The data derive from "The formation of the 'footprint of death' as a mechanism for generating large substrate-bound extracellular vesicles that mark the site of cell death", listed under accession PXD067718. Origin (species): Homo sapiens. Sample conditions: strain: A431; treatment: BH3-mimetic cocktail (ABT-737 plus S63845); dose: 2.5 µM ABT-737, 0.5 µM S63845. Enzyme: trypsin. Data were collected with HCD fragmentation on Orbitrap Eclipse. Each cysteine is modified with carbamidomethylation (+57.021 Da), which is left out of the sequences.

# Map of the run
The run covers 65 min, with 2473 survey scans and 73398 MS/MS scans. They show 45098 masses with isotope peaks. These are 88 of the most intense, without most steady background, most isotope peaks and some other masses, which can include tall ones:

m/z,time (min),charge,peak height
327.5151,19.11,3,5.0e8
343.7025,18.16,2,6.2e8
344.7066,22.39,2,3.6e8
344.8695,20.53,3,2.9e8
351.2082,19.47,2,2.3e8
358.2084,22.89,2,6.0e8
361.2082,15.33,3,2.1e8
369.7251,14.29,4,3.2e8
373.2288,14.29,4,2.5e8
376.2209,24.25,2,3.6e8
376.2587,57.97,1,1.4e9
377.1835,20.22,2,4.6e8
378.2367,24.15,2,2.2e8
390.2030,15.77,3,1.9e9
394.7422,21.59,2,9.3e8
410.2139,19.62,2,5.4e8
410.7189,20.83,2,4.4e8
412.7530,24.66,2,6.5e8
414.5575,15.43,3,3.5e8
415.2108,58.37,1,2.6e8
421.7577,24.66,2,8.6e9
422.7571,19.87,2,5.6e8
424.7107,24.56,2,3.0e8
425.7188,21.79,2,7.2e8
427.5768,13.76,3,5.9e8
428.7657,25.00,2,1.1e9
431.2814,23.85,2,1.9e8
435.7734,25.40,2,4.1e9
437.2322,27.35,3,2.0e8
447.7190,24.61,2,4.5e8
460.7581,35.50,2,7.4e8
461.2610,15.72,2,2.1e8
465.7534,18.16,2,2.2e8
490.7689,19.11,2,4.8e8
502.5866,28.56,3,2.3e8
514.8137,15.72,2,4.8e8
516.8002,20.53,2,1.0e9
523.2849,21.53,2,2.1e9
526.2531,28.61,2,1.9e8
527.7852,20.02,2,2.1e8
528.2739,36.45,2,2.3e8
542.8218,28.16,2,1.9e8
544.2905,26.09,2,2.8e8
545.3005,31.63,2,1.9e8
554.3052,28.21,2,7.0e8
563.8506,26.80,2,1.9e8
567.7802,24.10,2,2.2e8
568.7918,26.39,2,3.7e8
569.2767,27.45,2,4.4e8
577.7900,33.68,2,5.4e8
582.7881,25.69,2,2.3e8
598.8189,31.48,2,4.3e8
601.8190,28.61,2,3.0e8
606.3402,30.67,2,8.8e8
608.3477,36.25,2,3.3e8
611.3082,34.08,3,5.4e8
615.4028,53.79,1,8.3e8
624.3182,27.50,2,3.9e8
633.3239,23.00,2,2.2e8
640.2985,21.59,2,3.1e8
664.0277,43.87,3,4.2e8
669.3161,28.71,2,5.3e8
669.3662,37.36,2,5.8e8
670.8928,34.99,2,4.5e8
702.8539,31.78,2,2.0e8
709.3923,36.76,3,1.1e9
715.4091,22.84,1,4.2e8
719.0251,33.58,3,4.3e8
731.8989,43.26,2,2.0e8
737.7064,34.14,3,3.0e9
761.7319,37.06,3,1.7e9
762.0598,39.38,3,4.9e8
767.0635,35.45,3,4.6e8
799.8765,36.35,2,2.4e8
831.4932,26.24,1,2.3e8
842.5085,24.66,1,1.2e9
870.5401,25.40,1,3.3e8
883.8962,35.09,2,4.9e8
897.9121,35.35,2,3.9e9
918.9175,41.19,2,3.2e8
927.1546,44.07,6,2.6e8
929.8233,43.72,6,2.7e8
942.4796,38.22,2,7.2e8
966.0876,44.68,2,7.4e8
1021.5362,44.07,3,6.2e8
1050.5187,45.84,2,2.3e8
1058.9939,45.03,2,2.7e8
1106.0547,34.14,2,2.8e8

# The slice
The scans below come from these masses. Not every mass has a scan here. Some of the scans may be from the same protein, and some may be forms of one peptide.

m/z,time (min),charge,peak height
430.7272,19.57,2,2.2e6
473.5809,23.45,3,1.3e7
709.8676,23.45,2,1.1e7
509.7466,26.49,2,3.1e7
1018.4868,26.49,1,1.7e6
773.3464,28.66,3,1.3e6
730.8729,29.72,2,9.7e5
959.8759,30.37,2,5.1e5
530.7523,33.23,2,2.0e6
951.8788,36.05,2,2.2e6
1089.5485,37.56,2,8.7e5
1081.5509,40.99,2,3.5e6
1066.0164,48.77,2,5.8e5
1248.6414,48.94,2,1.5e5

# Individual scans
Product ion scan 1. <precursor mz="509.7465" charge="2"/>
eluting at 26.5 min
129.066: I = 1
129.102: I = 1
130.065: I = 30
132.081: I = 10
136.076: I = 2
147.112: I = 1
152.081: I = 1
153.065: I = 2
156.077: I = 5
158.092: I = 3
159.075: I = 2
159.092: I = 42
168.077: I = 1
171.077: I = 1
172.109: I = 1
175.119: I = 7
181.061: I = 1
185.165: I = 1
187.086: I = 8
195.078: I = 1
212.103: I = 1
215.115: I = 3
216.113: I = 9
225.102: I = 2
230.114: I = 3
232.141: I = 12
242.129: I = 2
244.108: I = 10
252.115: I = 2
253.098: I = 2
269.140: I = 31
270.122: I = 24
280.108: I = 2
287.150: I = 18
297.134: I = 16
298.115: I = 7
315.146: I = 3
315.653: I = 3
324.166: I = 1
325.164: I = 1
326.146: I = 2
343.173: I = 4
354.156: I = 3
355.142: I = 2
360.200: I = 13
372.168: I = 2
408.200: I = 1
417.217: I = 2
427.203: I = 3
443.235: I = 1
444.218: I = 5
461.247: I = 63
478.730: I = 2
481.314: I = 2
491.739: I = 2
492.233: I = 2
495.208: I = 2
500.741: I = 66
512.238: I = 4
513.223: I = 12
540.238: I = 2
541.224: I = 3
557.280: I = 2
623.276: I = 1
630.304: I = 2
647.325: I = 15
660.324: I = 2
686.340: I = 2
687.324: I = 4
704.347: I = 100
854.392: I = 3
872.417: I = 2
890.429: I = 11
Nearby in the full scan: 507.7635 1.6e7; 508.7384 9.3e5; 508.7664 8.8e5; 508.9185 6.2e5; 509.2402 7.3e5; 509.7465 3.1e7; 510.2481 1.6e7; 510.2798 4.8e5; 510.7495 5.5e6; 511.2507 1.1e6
Peak labels: y1 175.119, y2 232.141, y3 360.200, y4 461.247, y5 647.325, y5²⁺ 324.166, y6 704.347, y7 890.429, b2 315.146, b3 372.168, y1-NH3 158.092, y2-NH3 215.115, y3-NH3 343.173, y4-H2O 443.235, y4-NH3 444.218, y5-NH3 630.304, y5-NH3²⁺ 315.653, y6-H2O 686.340, y6-NH3 687.324, y7-H2O 872.417, b2-H2O 297.134, b2-NH3 298.115, b3-H2O 354.156, b3-NH3 355.142, b4-H2O 540.238, b4-NH3 541.224, a2 287.150, precursor-H2O²⁺ 500.741, TQ-H2O internal 212.103, WG-CO internal 216.113, TQ internal 230.114, WG internal 244.108, immonium W 159.092
Best candidate: QWGWTQGR
Reliability: secure
Other contenders: none
Source protein: Large ribosomal subunit protein uL22 (RPL17, P18621)

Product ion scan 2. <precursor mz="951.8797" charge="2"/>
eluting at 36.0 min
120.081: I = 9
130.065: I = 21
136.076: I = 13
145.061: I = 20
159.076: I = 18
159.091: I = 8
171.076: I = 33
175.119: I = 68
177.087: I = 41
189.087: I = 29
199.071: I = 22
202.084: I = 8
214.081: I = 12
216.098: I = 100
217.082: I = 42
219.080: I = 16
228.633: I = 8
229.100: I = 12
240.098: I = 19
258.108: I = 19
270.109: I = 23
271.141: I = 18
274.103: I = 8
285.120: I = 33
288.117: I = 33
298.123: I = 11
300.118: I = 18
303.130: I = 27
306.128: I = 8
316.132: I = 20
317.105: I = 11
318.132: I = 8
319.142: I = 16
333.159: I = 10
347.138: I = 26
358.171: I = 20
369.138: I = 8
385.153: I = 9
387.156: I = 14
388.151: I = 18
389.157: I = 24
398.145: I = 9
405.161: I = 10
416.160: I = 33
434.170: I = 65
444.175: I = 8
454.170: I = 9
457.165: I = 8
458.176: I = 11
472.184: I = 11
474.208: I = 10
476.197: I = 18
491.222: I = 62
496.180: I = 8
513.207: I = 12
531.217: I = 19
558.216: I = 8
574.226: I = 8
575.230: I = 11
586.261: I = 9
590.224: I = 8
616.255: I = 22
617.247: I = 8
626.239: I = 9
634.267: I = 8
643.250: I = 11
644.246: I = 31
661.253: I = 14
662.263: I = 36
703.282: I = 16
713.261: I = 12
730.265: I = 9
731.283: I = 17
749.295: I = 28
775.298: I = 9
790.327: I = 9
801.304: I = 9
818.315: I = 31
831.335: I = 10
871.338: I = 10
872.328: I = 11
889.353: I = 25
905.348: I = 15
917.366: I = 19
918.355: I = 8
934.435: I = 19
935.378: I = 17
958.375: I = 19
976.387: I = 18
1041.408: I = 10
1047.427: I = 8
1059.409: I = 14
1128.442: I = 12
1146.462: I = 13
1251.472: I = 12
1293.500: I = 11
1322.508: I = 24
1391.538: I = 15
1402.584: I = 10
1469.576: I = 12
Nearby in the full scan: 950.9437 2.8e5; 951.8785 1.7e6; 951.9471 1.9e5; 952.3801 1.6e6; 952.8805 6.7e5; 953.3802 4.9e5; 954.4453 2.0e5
Peak labels: y2 177.087, y3 306.128, y14 1469.576, b2 145.061, b3 216.098, b4 347.138, b5 434.170, b6 531.217, b7 662.263, b8 749.295, b9 935.378, b12 1251.472, b13 1322.508, y2-H2O 159.076, y3-H2O 288.117, y5-H2O 476.197, y7-H2O 634.267, b5-H2O 416.160, b6-H2O 513.207, b7-H2O 644.246, b8-H2O 731.283, b9-H2O 917.366, b14-H2O 1391.538, a4 319.142, SDA internal 274.103, MSP-H2O internal 298.123, TSE-H2O internal 300.118, MSP internal 316.132, TSE internal 318.132, MSW internal 405.161, PMSWN internal 616.255, PMSWNS internal 703.282, immonium W 159.091
Best candidate: SGAMSPMSWNSDASTSEAS
Reliability: secure
Other contenders: none
Source protein: FAS-associated death domain protein (FADD, Q13158)

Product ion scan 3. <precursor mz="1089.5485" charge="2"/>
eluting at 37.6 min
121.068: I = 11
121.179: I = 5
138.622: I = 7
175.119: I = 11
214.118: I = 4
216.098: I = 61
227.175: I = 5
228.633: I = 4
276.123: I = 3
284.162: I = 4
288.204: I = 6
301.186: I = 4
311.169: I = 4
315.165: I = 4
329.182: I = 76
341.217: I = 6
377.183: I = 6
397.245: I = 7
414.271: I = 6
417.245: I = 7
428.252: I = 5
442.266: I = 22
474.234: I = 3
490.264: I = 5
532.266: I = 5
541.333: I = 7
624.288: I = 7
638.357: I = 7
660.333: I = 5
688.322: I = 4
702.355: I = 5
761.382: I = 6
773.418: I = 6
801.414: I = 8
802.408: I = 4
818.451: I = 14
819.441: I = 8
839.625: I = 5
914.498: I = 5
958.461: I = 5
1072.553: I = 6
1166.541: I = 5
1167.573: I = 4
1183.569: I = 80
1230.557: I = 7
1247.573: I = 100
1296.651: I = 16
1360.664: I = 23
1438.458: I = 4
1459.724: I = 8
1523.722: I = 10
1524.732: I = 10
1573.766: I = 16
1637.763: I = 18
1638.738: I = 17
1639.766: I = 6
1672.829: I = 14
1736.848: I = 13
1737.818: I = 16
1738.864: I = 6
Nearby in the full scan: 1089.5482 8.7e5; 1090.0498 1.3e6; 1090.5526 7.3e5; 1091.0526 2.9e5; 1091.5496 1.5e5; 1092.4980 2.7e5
Peak labels: y1 175.119, y2 288.204, y3 417.245, y4 532.266, y5 660.333, y6 761.382, y10 1247.573, y10²⁺ 624.288, y11 1360.664, y12 1523.722, y13 1637.763, y14 1736.848, b2 216.098, b3 329.182, b4 442.266, b5 541.333, b7 818.451, y8-CH4SO 958.461, y10-CH4SO 1183.569, y10-NH3 1230.557, y11-CH4SO 1296.651, y12-CH4SO 1459.724, y13-CH4SO 1573.766, y14-CH4SO 1672.829, b3-H2O 311.169, b6-NH3 638.357, b7-NH3 801.414, b8-NH3 914.498, a3 301.186, a4 414.271, VN internal 214.118, LI internal 227.175, NLI internal 341.217, VNY internal 377.183, IVNY internal 490.264, y12 M+1 1524.732
Best candidate: TNLIVNYLPQNM(+15.99)TQDELR
Reliability: secure
Other contenders: none
Source protein: ELAV-like protein 1 (ELAVL1, Q15717)

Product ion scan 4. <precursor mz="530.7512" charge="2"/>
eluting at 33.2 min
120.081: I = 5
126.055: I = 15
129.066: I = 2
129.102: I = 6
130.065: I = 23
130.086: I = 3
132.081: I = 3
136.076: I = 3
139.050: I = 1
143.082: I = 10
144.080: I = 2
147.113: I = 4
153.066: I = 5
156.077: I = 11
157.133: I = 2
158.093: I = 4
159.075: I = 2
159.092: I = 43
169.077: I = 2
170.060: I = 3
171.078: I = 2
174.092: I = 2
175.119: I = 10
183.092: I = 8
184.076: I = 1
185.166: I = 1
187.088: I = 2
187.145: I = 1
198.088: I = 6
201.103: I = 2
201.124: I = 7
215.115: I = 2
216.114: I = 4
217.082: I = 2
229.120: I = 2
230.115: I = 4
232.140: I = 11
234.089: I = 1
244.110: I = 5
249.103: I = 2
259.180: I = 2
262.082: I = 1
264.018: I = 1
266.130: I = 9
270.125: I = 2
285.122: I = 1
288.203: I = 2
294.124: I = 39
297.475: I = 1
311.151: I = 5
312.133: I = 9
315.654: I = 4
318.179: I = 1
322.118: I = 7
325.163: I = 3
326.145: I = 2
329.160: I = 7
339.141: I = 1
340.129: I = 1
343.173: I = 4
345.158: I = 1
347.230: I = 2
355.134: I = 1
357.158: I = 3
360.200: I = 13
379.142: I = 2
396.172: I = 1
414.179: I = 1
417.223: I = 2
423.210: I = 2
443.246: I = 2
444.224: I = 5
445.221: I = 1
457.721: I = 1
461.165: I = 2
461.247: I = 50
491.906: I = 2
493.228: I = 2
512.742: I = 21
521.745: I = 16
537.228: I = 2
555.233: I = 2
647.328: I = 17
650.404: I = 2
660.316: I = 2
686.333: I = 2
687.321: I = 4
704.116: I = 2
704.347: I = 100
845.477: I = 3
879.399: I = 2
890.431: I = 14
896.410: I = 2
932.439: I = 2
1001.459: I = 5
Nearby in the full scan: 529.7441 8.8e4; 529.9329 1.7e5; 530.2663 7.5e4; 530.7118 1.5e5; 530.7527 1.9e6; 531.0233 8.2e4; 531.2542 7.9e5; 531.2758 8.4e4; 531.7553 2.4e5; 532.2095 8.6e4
Against scan 1, the neutral mass is about 42.01 Da heavier. Shared peaks include scan 1's y1, y2, y3, y4, y5, y6 and y7. Shifted by that mass: that scan's b2 to 357.158, b3 to 414.179.
Peak labels: y1 175.119, y2 232.140, y3 360.200, y4 461.247, y5 647.328, y6 704.347, y7 890.431, b1 171.078, b2 357.158, b3 414.179, y1-NH3 158.093, y2-NH3 215.115, y3-NH3 343.173, y4-NH3 444.224, y5-NH3²⁺ 315.654, y6-H2O 686.333, y6-NH3 687.321, b2-H2O 339.141, b2-NH3 340.129, b3-H2O 396.172, a1 143.082, a2 329.160, precursor-H2O²⁺ 521.745, WG-CO internal 216.114, TQ internal 230.115, WG internal 244.110, GWT internal 345.158, immonium W 159.092
Best candidate: (+42.01)-QWGWTQGR
Reliability: probable
Other contenders: none
Source protein: Large ribosomal subunit protein uL22 (RPL17, P18621)

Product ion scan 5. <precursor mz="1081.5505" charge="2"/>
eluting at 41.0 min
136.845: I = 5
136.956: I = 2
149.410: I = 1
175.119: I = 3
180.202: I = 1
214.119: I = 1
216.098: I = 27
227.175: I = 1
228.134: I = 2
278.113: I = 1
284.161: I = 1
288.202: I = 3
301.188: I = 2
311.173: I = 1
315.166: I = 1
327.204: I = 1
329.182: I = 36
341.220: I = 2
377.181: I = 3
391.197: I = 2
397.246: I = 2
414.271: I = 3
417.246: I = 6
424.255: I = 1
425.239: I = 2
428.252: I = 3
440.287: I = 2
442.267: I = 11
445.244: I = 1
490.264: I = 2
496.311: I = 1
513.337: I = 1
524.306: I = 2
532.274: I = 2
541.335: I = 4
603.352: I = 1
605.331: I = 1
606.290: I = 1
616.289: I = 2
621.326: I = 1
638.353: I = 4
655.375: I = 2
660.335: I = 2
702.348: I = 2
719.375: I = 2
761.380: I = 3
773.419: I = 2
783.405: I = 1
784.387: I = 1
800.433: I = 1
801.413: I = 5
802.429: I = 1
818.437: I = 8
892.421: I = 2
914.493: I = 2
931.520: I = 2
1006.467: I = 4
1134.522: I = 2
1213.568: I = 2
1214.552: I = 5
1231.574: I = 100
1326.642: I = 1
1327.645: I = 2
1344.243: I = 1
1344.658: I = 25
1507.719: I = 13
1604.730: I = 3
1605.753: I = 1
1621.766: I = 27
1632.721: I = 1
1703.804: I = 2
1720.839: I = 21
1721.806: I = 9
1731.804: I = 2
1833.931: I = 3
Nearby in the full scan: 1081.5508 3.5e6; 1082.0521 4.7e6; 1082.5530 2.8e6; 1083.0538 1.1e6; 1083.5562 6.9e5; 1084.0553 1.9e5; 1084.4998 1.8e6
Compared with scan 3, this peptide measures about 16.00 Da lighter. Recurring here: scan 3's b5, b7, y1, y2, y3, y4, y5 and y6. Moved by the same mass, divided by the ion's charge: scan 3's y10 to 1231.574, y10²⁺ to 616.289, y11 to 1344.658, y12 to 1507.719, y13 to 1621.766.
Peak labels: y1 175.119, y2 288.202, y3 417.246, y4 532.274, y5 660.335, y6 761.380, y7 892.421, y8 1006.467, y9 1134.522, y10 1231.574, y10²⁺ 616.289, y11 1344.658, y12 1507.719, y13 1621.766, y14 1720.839, y15 1833.931, b2 216.098, b3 329.182, b4 442.267, b5 541.335, b6 655.375, b7 818.437, b8 931.520, y10-H2O 1213.568, y10-NH3 1214.552, y11-H2O 1326.642, y11-NH3 1327.645, y13-NH3 1604.730, y14-NH3 1703.804, b3-H2O 311.173, b4-H2O 424.255, b4-NH3 425.239, b5-NH3 524.306, b6-NH3 638.353, b7-H2O 800.433, b7-NH3 801.413, b8-NH3 914.493, a3 301.188, a4 414.271, a5 513.337, VN internal 214.119, LI internal 227.175, NL internal 228.134, NY internal 278.113, IVN internal 327.204, NLI internal 341.220, VNY internal 377.181, NYL internal 391.197, NLIV internal 440.287, IVNY internal 490.264
Best candidate: TNLIVNYLPQNMTQDELR
Reliability: secure
Other contenders: none
Source protein: ELAV-like protein 1 (ELAVL1, Q15717)

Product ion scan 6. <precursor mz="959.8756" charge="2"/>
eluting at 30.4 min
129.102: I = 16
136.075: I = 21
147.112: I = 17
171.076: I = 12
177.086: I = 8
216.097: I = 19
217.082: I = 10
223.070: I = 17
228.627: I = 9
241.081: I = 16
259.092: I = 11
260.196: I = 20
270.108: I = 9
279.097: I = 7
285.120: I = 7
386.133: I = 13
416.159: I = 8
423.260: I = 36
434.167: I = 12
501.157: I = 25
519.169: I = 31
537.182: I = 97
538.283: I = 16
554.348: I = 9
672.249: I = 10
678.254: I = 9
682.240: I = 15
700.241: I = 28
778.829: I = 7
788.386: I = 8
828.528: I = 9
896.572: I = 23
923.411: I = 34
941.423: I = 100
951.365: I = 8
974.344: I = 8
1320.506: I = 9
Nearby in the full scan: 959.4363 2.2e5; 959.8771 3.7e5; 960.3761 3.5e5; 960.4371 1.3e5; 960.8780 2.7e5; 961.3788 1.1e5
Compared with scan 2, the neutral mass is about 15.99 Da heavier. The peaks in common include that scan's b3, b5 and y2. Shifted by that mass: that scan's b7 to 678.254, b9 to 951.365.
Peak labels: y2 177.086, b3 216.097, b5 434.167, b7 678.254, b9 951.365, b5-H2O 416.159
Best candidate: SGAMSPM(+15.99)SWNSDASTSEAS
Reliability: probable
Other contenders: none
Source protein: FAS-associated death domain protein (FADD, Q13158)

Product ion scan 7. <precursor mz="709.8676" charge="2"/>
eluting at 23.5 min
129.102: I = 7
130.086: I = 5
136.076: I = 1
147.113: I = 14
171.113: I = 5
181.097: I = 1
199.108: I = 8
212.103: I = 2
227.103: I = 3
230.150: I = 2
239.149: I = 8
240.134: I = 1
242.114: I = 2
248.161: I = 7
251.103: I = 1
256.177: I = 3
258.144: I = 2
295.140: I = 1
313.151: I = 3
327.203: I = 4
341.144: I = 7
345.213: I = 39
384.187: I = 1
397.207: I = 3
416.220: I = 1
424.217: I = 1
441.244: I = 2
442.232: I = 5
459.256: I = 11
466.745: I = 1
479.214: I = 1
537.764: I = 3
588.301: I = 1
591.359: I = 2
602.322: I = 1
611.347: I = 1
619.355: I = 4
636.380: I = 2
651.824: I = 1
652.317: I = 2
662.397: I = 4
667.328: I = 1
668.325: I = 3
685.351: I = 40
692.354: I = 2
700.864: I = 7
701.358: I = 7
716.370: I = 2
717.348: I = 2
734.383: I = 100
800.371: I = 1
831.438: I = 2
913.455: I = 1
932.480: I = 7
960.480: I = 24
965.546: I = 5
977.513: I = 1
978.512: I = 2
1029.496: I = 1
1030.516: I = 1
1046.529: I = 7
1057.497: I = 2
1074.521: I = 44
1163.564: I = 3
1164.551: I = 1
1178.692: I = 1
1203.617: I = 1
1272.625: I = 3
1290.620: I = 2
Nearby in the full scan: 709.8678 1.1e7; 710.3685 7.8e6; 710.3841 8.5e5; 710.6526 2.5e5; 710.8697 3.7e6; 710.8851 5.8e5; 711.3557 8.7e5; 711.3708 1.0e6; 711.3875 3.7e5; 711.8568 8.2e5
Peak labels: y1 147.113, y2 248.161, y3 345.213, y4 459.256, y5 588.301, y6 685.351, y7 800.371, y8 913.455, y10 1163.564, b2 256.177, b5 619.355, b6 734.383, b7 831.438, b7²⁺ 416.220, b8 960.480, b9 1074.521, b9²⁺ 537.764, b11 1272.625, y1-H2O 129.102, y1-NH3 130.086, y2-H2O 230.150, y3-H2O 327.203, y4-H2O 441.244, y4-NH3 442.232, y6-NH3 668.325, y11-NH3²⁺ 651.824, b2-NH3 239.149, b6-H2O 716.370, b9-NH3 1057.497, a5 591.359, a8 932.480, a9 1046.529, precursor-H2O²⁺ 700.864, precursor-NH3²⁺ 701.358, PT-CO internal 171.113, PT-H2O internal 181.097, PT internal 199.108, NP internal 212.103, PE internal 227.103, YS internal 251.103, NPT-H2O internal 295.140, NPT internal 313.151, PEN internal 341.144, YSLD internal 479.214, immonium Y 136.076
Best candidate: VRYSLDPENPTK
Reliability: secure
Other contenders: none
Source protein: Large ribosomal subunit protein uL22 (RPL17, P18621)

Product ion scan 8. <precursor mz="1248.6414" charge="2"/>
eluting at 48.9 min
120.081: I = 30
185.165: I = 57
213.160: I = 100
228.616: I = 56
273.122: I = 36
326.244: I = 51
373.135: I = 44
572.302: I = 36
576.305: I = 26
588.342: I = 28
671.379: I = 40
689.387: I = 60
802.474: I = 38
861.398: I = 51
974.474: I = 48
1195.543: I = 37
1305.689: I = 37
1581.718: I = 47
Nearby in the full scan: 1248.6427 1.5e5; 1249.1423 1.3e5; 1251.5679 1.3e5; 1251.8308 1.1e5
Peak labels: y7 861.398, y8 974.474, y13 1581.718, b2 213.160, b3 326.244, b5 588.342, b6 689.387, b7 802.474, y3-H2O 373.135, b6-H2O 671.379, a2 185.165, immonium F 120.081
Best candidate: IVLFDTLLEEYSVLNKDIQED
Reliability: probable
Other contenders: none
Source protein: CAAX prenyl protease 1 homolog (ZMPSTE24, O75844)

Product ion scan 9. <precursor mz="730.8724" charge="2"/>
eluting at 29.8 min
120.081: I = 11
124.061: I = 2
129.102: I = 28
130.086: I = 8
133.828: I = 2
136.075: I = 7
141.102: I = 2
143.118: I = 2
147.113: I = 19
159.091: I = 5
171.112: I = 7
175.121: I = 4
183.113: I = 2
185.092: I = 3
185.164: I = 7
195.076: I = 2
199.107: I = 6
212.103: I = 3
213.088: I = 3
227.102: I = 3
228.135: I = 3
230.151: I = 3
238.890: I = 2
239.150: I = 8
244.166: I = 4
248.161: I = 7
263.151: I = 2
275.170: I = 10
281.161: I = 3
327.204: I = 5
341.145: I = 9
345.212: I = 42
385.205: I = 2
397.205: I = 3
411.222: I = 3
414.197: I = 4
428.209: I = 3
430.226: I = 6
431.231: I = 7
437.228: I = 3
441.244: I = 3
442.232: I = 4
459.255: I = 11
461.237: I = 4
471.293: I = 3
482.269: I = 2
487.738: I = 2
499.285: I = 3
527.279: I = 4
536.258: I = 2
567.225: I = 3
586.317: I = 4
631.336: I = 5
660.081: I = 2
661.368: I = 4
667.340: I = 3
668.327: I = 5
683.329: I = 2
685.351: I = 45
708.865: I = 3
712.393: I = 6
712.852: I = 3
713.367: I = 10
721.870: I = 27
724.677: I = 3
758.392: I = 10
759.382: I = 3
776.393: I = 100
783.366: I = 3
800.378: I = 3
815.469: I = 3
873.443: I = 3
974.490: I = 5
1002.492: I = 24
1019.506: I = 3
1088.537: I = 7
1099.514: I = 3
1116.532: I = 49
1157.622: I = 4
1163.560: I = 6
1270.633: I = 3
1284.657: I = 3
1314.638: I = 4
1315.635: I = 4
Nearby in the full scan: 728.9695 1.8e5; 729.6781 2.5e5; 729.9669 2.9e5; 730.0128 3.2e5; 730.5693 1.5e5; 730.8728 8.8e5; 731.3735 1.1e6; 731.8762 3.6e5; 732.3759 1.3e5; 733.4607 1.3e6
Against scan 7, the neutral mass is about 42.01 Da heavier. Shared peaks include scan 7's y1, y2, y3, y4, y6, y7 and y10. Moved by the same mass, divided by the ion's charge: that scan's b5 to 661.368, b6 to 776.393, b7 to 873.443, b7²⁺ to 437.228, b8 to 1002.492.
Peak labels: y1 147.113, y2 248.161, y3 345.212, y4 459.255, y6 685.351, y7 800.378, y10 1163.560, b5 661.368, b6 776.393, b7 873.443, b7²⁺ 437.228, b8 1002.492, b9 1116.532, b11 1314.638, y1-H2O 129.102, y1-NH3 130.086, y2-H2O 230.151, y3-H2O 327.204, y4-H2O 441.244, y4-NH3 442.232, y6-H2O 667.340, y6-NH3 668.327, b2-NH3 281.161, b9-NH3 1099.514, a8 974.490, a9 1088.537, precursor-H2O²⁺ 721.870, PT-CO internal 171.112, DP-CO internal 185.092, PT internal 199.107, NP internal 212.103, DP internal 213.088, PE internal 227.102, PEN internal 341.145, immonium Y 136.075, b11 M+1 1315.635
Best candidate: (+42.01)-VRYSLDPENPTK
Reliability: secure
Other contenders: none
Source protein: Large ribosomal subunit protein uL22 (RPL17, P18621)

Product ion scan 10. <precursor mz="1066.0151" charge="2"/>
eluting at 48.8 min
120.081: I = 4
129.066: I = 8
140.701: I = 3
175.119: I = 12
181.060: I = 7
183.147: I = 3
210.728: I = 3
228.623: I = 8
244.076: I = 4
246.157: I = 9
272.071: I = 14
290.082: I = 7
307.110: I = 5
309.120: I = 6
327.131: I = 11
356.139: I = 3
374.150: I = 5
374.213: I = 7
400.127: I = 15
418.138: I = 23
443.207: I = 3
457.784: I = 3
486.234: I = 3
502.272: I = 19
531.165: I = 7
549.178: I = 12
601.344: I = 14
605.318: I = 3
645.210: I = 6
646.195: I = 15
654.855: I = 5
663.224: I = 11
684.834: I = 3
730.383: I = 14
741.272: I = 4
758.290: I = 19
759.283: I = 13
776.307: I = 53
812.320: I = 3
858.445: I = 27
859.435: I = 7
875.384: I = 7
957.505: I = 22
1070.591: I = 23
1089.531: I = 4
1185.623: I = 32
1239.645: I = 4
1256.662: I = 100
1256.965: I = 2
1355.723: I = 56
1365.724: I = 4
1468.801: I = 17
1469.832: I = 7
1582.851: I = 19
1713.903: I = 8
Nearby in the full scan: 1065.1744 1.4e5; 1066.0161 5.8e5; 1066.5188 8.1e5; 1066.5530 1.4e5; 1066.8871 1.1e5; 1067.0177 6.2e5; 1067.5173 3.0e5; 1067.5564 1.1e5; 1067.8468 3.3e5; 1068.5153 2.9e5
Peak labels: y1 175.119, y2 246.157, y3 374.213, y4 502.272, y5 601.344, y6 730.383, y7 858.445, y8 957.505, y9 1070.591, y10 1185.623, y11 1256.662, y12 1355.723, y13 1468.801, y14 1582.851, y15 1713.903, b2 290.082, b3 418.138, b4 549.178, b5 663.224, b6 776.307, b7 875.384, y11-NH3 1239.645, b2-H2O 272.071, b3-H2O 400.127, b4-H2O 531.165, b5-H2O 645.210, b5-NH3 646.195, b6-H2O 758.290, b6-NH3 759.283, QMN internal 374.150
Best candidate: (+42.01)-SCQMNLVADLVQEVQQAR
Reliability: favoured
Other contenders: none
Source protein: FAS-associated death domain protein (FADD, Q13158), if the peptide is right

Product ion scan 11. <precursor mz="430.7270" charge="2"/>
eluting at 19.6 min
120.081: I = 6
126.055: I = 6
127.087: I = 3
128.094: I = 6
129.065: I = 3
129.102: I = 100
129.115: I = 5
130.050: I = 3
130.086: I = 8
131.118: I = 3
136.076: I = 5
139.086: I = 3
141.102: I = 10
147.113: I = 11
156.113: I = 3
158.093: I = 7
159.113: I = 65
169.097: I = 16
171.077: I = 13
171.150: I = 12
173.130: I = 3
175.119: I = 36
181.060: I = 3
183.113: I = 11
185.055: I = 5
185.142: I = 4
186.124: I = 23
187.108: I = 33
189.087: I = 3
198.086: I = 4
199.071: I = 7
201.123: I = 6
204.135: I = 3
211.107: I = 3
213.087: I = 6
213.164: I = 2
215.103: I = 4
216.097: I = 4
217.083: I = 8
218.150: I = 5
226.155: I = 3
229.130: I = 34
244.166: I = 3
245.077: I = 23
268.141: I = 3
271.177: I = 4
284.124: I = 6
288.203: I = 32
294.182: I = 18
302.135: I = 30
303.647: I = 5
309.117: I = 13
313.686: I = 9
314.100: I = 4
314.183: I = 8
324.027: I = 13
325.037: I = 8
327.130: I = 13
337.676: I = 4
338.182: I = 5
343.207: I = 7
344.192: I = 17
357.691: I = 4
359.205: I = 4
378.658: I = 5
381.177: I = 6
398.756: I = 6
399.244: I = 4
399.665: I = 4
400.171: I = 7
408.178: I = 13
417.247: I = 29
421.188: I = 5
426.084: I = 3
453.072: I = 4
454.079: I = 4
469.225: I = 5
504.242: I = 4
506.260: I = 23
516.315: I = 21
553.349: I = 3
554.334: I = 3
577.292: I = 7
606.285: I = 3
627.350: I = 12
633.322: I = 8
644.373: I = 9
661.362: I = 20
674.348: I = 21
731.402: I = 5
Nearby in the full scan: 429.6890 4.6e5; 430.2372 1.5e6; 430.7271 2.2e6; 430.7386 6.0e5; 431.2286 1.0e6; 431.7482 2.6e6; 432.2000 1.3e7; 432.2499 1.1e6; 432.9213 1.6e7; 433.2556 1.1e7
Peak labels: y1 175.119, y2 288.203, y3 417.247, y4 516.315, y5 644.373, y6 731.402, b2 217.083, y1-NH3 158.093, y2-NH3 271.177, y5-NH3 627.350, y5-H2O²⁺ 313.686, y6-NH3²⁺ 357.691, b2-H2O 199.071, b3-H2O 327.130, a2 189.087, immonium R 129.115
Best candidate: ESQVELR
Reliability: secure
Other contenders: none
Source protein: SNARE-associated protein Snapin (SNAPIN, O95295)

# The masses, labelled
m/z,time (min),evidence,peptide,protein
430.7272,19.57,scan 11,ESQVELR,SNAPIN
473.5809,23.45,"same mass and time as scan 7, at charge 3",VRYSLDPENPTK,RPL17
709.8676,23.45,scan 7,VRYSLDPENPTK,RPL17
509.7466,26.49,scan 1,QWGWTQGR,RPL17
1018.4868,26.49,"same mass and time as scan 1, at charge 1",QWGWTQGR,RPL17
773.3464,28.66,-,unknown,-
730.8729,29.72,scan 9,(+42.01)-VRYSLDPENPTK,RPL17
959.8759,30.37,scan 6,SGAMSPM(+15.99)SWNSDASTSEAS,FADD
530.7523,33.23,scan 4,(+42.01)-QWGWTQGR,RPL17
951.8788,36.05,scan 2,SGAMSPMSWNSDASTSEAS,FADD
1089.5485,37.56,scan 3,TNLIVNYLPQNM(+15.99)TQDELR,ELAVL1
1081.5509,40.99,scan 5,TNLIVNYLPQNMTQDELR,ELAVL1
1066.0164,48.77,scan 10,(+42.01)-SCQMNLVADLVQEVQQAR (uncertain),"FADD, if the peptide is right"
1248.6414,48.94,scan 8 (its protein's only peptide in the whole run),IVLFDTLLEEYSVLNKDIQED,ZMPSTE24 (rests on one peptide)

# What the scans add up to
- Scans 1, 4, 7 and 9: 2 peptides of Large ribosomal subunit protein uL22 (RPL17, P18621). These scans cover residues 2-13 and 75-82 of its 184 residues.